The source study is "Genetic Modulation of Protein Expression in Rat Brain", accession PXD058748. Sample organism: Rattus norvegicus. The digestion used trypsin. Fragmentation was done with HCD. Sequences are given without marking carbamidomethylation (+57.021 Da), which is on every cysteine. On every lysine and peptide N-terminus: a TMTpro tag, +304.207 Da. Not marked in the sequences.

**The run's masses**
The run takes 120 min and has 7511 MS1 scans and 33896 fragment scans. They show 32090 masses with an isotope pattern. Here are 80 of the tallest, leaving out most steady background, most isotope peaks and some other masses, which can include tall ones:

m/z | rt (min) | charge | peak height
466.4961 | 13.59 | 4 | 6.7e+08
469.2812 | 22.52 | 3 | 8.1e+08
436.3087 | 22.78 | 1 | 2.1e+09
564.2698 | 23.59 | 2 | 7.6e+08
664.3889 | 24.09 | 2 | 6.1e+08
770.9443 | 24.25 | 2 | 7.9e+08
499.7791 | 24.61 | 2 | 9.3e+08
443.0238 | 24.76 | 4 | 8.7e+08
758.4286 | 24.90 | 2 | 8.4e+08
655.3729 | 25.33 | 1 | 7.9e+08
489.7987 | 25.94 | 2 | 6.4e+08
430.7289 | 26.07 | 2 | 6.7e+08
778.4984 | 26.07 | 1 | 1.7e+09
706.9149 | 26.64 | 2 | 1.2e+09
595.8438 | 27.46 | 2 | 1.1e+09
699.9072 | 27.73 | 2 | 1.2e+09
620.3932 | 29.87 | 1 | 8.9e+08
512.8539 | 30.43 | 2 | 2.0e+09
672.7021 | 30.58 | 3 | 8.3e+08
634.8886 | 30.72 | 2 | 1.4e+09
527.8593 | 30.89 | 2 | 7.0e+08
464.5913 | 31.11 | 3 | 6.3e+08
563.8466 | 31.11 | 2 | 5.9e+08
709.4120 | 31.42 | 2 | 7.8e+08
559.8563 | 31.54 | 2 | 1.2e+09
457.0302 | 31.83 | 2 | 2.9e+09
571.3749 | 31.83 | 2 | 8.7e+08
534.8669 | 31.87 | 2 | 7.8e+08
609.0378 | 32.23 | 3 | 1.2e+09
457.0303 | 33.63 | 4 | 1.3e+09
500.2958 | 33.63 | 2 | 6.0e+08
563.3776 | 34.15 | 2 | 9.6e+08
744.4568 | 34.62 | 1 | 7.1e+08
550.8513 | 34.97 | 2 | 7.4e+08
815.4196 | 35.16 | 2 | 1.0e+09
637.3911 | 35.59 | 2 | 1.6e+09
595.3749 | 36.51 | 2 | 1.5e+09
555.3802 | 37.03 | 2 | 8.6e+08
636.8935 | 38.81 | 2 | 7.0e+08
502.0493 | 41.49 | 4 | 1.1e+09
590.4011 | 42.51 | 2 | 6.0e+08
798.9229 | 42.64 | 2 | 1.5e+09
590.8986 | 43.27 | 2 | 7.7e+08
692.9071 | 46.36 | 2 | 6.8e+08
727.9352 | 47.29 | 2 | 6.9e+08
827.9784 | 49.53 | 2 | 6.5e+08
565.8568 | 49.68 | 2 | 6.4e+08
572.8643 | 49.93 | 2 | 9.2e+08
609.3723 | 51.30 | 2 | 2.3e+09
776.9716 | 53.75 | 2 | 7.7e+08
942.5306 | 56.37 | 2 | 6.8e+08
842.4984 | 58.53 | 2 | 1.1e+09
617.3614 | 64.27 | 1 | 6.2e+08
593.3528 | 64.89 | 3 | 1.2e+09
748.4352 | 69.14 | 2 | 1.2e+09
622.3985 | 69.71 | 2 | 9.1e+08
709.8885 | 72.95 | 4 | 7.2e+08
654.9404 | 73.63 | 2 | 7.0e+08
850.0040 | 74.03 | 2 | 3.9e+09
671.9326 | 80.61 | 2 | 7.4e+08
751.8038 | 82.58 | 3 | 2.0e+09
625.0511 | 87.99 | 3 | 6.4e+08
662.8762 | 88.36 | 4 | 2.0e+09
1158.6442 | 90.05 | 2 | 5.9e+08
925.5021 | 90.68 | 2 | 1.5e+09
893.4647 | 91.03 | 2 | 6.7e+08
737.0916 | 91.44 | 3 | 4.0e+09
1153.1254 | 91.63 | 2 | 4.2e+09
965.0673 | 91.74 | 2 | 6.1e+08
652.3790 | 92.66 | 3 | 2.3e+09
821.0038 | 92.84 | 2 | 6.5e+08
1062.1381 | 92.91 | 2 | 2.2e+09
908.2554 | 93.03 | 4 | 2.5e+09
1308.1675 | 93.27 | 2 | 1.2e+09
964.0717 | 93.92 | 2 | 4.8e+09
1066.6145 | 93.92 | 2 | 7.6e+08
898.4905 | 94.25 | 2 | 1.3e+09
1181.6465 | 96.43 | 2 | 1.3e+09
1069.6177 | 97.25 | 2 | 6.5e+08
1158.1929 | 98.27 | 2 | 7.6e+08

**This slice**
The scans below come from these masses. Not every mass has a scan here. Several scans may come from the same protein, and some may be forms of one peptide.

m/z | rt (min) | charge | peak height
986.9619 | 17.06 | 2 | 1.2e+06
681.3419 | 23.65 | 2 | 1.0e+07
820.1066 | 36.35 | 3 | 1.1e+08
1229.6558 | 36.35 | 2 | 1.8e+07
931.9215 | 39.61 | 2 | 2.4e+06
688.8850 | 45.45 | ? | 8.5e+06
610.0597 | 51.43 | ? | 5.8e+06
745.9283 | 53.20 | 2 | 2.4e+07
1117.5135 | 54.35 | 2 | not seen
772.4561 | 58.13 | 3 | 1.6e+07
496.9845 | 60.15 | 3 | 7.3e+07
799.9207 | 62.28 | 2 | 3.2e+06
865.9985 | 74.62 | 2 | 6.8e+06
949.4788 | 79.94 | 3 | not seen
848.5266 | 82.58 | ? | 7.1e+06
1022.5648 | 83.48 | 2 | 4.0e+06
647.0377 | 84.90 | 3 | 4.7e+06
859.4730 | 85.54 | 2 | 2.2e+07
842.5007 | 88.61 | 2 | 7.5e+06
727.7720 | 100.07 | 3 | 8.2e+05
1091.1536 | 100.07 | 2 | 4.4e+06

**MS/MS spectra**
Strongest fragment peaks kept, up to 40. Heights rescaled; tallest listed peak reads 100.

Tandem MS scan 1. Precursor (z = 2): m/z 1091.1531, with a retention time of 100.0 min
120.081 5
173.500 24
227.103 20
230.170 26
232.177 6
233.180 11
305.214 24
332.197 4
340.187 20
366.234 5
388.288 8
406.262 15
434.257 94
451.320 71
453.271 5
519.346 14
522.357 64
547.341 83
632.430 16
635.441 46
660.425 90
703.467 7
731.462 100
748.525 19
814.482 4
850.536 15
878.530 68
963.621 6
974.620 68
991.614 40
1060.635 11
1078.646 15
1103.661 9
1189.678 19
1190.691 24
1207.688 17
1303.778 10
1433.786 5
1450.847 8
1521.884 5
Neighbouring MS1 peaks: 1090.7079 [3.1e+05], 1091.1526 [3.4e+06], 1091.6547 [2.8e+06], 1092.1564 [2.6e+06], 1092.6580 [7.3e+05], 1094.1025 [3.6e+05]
Suggested sequence: ELLAFLSEPEILAK
Confidence in the match: almost certain
Also possible: -
Peak assignments:
mz,ion
120.081,immonium F
227.103,EP internal
305.214,whole tag
332.197,LAF internal
340.187,PEI internal
406.262,a1
434.257,b1
451.320,y1
453.271,PEIL internal
519.346,a2
522.357,y2
547.341,b2
632.430,a3
635.441,y3
660.425,b3
703.467,a4
731.462,b4
748.525,y4
850.536,a5
878.530,b5
963.621,a6
974.620,y6
991.614,b6
1060.635,b7-H2O
1078.646,b7
1103.661,y7
1189.678,b8-H2O
1190.691,y8
1207.688,b8
1303.778,y9
1433.786,b10
1450.847,y10
1521.884,y11

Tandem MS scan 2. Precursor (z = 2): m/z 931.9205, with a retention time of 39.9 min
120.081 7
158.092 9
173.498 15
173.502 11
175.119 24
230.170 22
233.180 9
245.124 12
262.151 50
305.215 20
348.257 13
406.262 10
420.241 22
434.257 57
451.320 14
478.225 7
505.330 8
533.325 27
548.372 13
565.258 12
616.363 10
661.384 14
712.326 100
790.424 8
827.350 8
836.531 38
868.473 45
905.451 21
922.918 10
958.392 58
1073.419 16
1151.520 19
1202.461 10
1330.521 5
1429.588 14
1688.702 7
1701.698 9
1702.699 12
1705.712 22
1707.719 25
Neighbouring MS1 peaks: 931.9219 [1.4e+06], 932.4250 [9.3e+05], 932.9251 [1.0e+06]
Suggested sequence: EVQEDMDFSSESR
Confidence in the match: almost certain
Also possible: -
Peak assignments:
mz,ion
120.081,immonium F
158.092,y1-NH3
175.119,y1
245.124,y2-NH3
262.151,y2
305.215,whole tag
406.262,a1
434.257,b1
478.225,y4
505.330,a2
533.325,b2
565.258,y5
661.384,b3
712.326,y6
790.424,b4
827.350,y7
905.451,b5
922.918,prec-H2O^2+
958.392,y8
1073.419,y9
1151.520,b7
1202.461,y10
1330.521,y11
1429.588,y12

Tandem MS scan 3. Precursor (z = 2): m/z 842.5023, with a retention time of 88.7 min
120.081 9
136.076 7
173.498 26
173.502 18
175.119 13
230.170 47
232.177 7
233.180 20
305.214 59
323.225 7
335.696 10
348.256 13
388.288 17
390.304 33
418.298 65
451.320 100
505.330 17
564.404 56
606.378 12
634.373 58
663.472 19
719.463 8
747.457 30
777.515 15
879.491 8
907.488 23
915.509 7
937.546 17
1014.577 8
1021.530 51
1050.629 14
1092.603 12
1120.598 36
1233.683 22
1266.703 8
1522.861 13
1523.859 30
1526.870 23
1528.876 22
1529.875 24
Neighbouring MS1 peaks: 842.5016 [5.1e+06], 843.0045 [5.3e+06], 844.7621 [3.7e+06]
Suggested sequence: LSELCNVLK
Confidence in the match: almost certain
Also possible: -
Peak assignments:
mz,ion
305.214,whole tag
390.304,a1
418.298,b1
451.320,y1
505.330,b2
564.404,y2
606.378,a3
634.373,b3
663.472,y3
719.463,a4
747.457,b4
777.515,y4
879.491,a5
907.488,b5
937.546,y5
1021.530,b6
1050.629,y6
1092.603,a7
1120.598,b7
1233.683,b8
1266.703,y8

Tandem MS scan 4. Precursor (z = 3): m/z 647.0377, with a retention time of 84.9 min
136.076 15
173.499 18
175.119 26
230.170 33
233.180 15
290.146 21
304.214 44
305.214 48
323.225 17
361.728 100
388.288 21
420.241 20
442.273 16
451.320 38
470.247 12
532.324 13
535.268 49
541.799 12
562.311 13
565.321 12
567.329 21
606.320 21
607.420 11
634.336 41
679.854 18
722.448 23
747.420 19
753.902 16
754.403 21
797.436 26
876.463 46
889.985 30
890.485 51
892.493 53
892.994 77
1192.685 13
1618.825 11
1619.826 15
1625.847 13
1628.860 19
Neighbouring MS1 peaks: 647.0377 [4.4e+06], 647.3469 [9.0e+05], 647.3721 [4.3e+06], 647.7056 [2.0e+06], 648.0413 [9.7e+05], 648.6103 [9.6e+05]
Suggested sequence: DDVLEILDDRK
Confidence in the match: almost certain
Also possible: -
Peak assignments:
mz,ion
304.214,y2^2+
305.214,whole tag
361.728,y3^2+
420.241,b1
451.320,y1
532.324,y6^2+
535.268,b2
607.420,y2
634.336,b3
722.448,y3
747.420,b4
876.463,b5
1192.685,y7

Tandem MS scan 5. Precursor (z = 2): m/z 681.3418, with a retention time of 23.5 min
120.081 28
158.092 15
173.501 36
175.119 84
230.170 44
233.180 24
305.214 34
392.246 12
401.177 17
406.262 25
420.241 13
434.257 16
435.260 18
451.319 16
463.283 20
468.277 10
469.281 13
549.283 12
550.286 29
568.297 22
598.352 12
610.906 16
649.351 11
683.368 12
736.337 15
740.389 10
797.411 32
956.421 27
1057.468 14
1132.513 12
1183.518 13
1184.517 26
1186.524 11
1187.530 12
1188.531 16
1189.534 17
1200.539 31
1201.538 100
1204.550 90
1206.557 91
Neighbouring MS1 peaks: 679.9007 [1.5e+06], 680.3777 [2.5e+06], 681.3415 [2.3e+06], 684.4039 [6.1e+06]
Suggested sequence: TGYGGGFNER
Confidence in the match: almost certain
Also possible: -
Peak assignments:
mz,ion
120.081,immonium F
158.092,y1-NH3
175.119,y1
305.214,whole tag
401.177,y3-NH3
406.262,b1
463.283,b2
598.352,a3
683.368,b4
736.337,y7
740.389,b5
797.411,b6
956.421,y9

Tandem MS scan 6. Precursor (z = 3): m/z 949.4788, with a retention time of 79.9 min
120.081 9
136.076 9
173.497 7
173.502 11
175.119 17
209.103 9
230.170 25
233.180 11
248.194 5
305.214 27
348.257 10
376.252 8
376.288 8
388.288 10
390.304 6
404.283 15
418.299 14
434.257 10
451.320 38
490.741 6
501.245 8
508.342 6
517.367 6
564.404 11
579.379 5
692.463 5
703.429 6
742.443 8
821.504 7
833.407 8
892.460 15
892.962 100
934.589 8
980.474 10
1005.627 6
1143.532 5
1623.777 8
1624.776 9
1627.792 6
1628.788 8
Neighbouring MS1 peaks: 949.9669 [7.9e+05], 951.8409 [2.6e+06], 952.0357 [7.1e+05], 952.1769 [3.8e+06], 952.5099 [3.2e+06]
Suggested sequence: EGGGNNFYGEEM[+15.9949]VHALEQLK
Confidence in the match: almost certain
Also possible: -
Peak assignments:
mz,ion
120.081,immonium F
136.076,immonium Y
305.214,whole tag
434.257,b1
451.320,y1
564.404,y2
692.463,y3
821.504,y4
833.407,b6
934.589,y5
980.474,b7
1005.627,y6
1143.532,b8

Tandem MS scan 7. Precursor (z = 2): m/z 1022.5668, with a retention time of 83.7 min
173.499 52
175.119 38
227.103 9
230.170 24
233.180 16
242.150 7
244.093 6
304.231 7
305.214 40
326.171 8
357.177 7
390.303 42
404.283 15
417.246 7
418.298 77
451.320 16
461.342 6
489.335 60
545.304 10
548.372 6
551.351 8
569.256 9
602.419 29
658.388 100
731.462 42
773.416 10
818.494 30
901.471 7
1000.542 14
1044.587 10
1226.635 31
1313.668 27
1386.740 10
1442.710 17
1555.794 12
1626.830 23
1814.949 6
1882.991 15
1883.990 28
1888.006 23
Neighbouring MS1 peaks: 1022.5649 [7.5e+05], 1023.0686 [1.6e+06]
Suggested sequence: LALESPEVQDLQLER
Confidence in the match: almost certain
Also possible: -
Peak assignments:
mz,ion
175.119,y1
227.103,PE internal
242.150,LQ internal
244.093,QD internal
305.214,whole tag
326.171,PEV internal
357.177,EVQ internal
390.303,a1
417.246,y3
418.298,b1
461.342,a2
489.335,b2
545.304,y4
569.256,PEVQD internal
602.419,b3
658.388,y5
731.462,b4
773.416,y6
818.494,b5
901.471,y7
1000.542,y8
1044.587,b7
1226.635,y10
1313.668,y11
1386.740,b10
1442.710,y12
1555.794,y13
1626.830,y14

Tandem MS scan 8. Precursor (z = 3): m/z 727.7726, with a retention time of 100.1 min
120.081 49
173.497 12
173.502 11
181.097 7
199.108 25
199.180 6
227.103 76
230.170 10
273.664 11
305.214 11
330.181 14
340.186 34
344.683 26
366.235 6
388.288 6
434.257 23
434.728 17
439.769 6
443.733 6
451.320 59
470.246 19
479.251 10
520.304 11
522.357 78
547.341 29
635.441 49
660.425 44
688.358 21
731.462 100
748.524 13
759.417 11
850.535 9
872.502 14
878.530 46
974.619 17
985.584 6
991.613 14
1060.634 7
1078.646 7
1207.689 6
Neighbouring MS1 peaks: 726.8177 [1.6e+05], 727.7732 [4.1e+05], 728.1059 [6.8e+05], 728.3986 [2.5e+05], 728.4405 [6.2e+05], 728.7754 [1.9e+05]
The same neutral mass as scan 1, in a different charge state and at about the same time. Recurring here: that scan's b6, b7, b8, y1, y2, y3, y4 and y6.
Suggested sequence: ELLAFLSEPEILAK
Confidence in the match: almost certain
Also possible: -
Peak assignments:
mz,ion
120.081,immonium F
199.108,EP-CO internal
227.103,EP internal
305.214,whole tag
340.186,PEI internal
434.257,b1
451.320,y1
522.357,y2
547.341,b2
635.441,y3
660.425,b3
731.462,b4
748.524,y4
850.535,a5
878.530,b5
974.619,y6
991.613,b6
1060.634,b7-H2O
1078.646,b7
1207.689,b8

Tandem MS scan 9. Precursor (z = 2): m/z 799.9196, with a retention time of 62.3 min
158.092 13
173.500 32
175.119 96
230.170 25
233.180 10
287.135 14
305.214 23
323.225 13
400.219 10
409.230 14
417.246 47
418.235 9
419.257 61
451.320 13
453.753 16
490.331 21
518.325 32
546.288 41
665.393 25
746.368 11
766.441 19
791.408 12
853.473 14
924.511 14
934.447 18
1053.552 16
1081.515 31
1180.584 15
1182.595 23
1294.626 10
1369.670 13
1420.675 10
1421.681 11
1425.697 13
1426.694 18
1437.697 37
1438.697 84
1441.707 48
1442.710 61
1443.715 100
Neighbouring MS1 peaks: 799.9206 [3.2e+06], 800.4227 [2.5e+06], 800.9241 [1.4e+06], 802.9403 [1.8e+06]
Suggested sequence: NVFTSAEELER
Confidence in the match: almost certain
Also possible: -
Peak assignments:
mz,ion
158.092,y1-NH3
175.119,y1
287.135,y2-NH3
305.214,whole tag
400.219,y3-NH3
417.246,y3
419.257,b1
490.331,a2
518.325,b2
546.288,y4
665.393,b3
746.368,y6
766.441,b4
791.408,prec-NH3^2+
853.473,b5
924.511,b6
934.447,y8
1053.552,b7
1081.515,y9
1180.584,y10
1182.595,b8

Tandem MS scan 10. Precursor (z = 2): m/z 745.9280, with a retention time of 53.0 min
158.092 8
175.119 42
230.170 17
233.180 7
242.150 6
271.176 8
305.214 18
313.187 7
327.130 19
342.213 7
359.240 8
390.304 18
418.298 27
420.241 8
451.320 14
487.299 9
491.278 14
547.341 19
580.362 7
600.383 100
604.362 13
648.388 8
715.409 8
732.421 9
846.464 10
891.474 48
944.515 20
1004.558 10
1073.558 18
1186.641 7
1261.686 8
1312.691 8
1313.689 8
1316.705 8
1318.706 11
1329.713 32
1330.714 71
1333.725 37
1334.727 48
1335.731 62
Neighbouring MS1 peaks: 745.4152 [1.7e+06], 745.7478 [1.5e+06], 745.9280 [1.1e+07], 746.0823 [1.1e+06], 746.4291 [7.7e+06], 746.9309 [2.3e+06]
Suggested sequence: IETQDIQALR
Confidence in the match: almost certain
Also possible: -
Peak assignments:
mz,ion
158.092,y1-NH3
175.119,y1
242.150,IQ internal
271.176,y2-NH3
305.214,whole tag
313.187,IQA internal
342.213,y3-NH3
359.240,y3
390.304,a1
418.298,b1
487.299,y4
547.341,b2
600.383,y5
648.388,b3
715.409,y6
891.474,b5
944.515,y8
1004.558,b6
1073.558,y9

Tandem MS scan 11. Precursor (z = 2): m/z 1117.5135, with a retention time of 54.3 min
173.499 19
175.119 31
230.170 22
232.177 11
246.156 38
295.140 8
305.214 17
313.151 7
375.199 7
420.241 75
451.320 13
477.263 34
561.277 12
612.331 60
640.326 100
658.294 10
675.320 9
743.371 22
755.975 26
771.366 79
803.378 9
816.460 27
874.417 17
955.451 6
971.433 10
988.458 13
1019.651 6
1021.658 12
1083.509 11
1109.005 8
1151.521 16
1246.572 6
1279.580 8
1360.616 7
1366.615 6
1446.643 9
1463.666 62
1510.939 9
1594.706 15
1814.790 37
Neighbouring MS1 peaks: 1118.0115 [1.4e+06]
Suggested sequence: DGYMPSQYNAQNWEAR
Confidence in the match: almost certain
Also possible: -
Peak assignments:
mz,ion
175.119,y1
246.156,y2
295.140,PSQ-H2O internal
305.214,whole tag
313.151,PSQ internal
375.199,y3
420.241,b1
477.263,b2
561.277,y4
612.331,a3
640.326,b3
658.294,y5-NH3
675.320,y5
743.371,a4
771.366,b4
803.378,y6
874.417,y7
955.451,b6
971.433,y8-NH3
988.458,y8
1083.509,b7
1109.005,prec-NH3^2+
1151.521,y9
1246.572,b8
1279.580,y10
1360.616,b9
1366.615,y11
1446.643,y12-NH3
1463.666,y12
1594.706,y13
1814.790,y15

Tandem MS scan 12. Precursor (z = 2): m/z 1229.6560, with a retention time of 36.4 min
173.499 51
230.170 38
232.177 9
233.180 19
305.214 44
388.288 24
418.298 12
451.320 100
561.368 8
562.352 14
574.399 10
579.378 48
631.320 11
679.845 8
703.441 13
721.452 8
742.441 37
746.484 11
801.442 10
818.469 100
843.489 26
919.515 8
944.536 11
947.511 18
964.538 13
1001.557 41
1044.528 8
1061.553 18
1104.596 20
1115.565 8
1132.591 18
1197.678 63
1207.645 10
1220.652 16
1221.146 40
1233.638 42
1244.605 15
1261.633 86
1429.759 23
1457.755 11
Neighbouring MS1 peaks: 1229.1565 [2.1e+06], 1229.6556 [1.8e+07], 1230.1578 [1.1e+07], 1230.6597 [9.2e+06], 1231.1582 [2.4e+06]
Suggested sequence: LREDENAEPVGTTYQK
Confidence in the match: almost certain
Also possible: -
Peak assignments:
mz,ion
305.214,whole tag
418.298,b1
451.320,y1
561.368,y2-H2O
562.352,y2-NH3
574.399,b2
579.378,y2
631.320,b8^2+
679.845,b9^2+
703.441,b3
742.441,y3
801.442,b4-NH3
818.469,b4
843.489,y4
919.515,a5
944.536,y5
947.511,b5
1001.557,y6
1044.528,b6-NH3
1061.553,b6
1104.596,a7
1115.565,b7-NH3
1132.591,b7
1197.678,y8
1220.652,prec-H2O^2+
1221.146,prec-NH3^2+
1233.638,a8
1244.605,b8-NH3
1261.633,b8
1429.759,a10
1457.755,b10

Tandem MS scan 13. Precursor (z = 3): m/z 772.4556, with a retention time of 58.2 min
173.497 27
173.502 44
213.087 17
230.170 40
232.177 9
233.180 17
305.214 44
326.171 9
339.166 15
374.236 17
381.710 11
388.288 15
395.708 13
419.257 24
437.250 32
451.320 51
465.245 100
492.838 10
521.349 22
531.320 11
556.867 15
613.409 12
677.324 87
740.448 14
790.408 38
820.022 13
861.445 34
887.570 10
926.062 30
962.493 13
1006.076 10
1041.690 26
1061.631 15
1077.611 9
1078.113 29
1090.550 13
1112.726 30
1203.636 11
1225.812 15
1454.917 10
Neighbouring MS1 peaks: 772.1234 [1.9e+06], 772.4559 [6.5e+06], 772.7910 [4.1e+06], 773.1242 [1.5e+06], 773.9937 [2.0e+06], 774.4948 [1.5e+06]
Suggested sequence: CPDIATQLAGTKK
Confidence in the match: almost certain
Also possible: -
Peak assignments:
mz,ion
213.087,PD internal
305.214,whole tag
326.171,PDI internal
437.250,a1
451.320,y1
465.245,b1
492.838,y3^2+
521.349,y4^2+
556.867,y5^2+
613.409,y6^2+
677.324,b3
790.408,b4
820.022,y10^2+
861.445,b5
926.062,y12^2+
962.493,b6
1041.690,y4
1090.550,b7
1112.726,y5
1203.636,b8
1225.812,y6
1454.917,y8

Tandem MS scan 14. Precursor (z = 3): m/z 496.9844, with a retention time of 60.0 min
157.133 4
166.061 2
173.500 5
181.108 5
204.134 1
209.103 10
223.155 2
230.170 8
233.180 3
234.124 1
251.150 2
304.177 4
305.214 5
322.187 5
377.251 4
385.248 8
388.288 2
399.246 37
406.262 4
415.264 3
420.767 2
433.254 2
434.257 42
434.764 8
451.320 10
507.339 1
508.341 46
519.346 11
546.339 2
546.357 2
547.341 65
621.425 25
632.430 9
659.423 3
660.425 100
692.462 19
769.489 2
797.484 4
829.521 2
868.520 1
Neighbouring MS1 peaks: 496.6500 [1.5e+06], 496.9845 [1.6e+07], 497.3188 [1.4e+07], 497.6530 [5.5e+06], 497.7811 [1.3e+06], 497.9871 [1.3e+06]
Suggested sequence: EILHAIGK
Confidence in the match: almost certain
Also possible: -
Peak assignments:
mz,ion
181.108,HA-CO internal
209.103,HA internal
223.155,LH-CO internal
251.150,LH internal
305.214,whole tag
322.187,LHA internal
399.246,b4^2+
406.262,a1
415.264,y5^2+
434.257,b1
434.764,b5^2+
451.320,y1
508.341,y2
519.346,a2
547.341,b2
621.425,y3
632.430,a3
660.425,b3
692.462,y4
769.489,a4
797.484,b4
829.521,y5
868.520,b5

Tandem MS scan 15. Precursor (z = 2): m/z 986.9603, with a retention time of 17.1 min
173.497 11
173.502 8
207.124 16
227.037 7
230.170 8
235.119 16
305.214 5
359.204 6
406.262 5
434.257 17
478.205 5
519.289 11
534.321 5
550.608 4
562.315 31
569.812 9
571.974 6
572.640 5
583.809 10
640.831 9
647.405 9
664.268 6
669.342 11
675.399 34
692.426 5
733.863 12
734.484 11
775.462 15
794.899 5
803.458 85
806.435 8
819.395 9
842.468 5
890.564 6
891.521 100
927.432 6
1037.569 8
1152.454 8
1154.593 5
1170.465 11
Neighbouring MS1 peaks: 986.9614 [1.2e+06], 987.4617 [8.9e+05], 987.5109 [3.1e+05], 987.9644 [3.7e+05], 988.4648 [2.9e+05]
Suggested sequence: EQLQPHENGEGNSET
Confidence in the match: almost certain
Also possible: -
Peak assignments:
mz,ion
207.124,PH-CO internal
235.119,PH internal
305.214,whole tag
406.262,a1
434.257,b1
478.205,PHEN internal
534.321,a2
562.315,b2
583.809,b7^2+
640.831,b8^2+
647.405,a3
664.268,PHENGE internal
669.342,b9^2+
675.399,b3
733.863,b10^2+
775.462,a4
803.458,b4
819.395,b12^2+
927.432,b14^2+
1037.569,b6
1152.454,y11-H2O
1170.465,y11

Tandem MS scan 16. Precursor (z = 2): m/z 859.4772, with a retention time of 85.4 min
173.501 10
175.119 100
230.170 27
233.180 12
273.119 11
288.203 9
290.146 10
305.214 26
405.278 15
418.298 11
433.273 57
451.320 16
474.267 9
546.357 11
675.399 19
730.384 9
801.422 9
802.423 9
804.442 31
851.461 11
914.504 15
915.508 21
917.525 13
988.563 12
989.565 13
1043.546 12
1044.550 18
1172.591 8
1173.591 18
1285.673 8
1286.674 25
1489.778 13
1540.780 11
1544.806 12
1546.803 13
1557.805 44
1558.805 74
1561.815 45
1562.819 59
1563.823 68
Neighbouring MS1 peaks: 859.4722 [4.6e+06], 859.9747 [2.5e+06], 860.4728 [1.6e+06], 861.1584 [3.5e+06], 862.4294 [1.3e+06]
Suggested sequence: QLEELAQQAIDR
Confidence in the match: almost certain
Also possible: -
Peak assignments:
mz,ion
175.119,y1
273.119,y2-NH3
290.146,y2
305.214,whole tag
405.278,a1
433.273,b1
474.267,y4
546.357,b2
675.399,b3
730.384,y6
801.422,y7
802.423,y7 isotope
804.442,b4
914.504,y8
917.525,b5
988.563,b6
989.565,b6 isotope
1043.546,y9
1172.591,y10
1285.673,y11

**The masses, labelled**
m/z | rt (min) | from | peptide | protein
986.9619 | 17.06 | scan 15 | EQLQPHENGEGNSET | Itgav
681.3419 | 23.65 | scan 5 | TGYGGGFNER | Zranb2
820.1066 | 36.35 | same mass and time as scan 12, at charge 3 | LREDENAEPVGTTYQK | Dbn1
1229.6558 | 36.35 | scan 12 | LREDENAEPVGTTYQK | Dbn1
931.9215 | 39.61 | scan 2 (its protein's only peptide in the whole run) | EVQEDMDFSSESR | Cyp7b1 (rests on one peptide)
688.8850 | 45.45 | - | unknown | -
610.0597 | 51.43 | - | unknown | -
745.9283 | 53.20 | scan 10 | IETQDIQALR | Me2
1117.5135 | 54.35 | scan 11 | DGYMPSQYNAQNWEAR | Gss
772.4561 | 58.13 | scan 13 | CPDIATQLAGTKK | Gss
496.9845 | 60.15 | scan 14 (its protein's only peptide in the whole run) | EILHAIGK | Maob (rests on one peptide)
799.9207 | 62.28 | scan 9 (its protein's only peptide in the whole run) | NVFTSAEELER | Eva1b (rests on one peptide)
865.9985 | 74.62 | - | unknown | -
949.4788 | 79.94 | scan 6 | EGGGNNFYGEEM[+15.9949]VHALEQLK | Gss
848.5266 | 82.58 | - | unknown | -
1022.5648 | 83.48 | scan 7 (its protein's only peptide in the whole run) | LALESPEVQDLQLER | Vps37c (rests on one peptide)
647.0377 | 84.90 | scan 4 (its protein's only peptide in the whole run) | DDVLEILDDRK | Eps8 (rests on one peptide)
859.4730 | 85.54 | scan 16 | QLEELAQQAIDR | Gss
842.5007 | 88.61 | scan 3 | LSELCNVLK | Ipo4
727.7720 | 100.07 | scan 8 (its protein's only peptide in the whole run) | ELLAFLSEPEILAK | Rimoc1 (rests on one peptide)
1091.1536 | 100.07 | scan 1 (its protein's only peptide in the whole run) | ELLAFLSEPEILAK | Rimoc1 (rests on one peptide)

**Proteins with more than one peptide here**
- Scans 6, 11, 13 and 16: 4 peptides of Glutathione synthetase (Gss, P46413). These scans cover residues 14-25, 268-283, 294-306 and 368-387 of its 474 residues.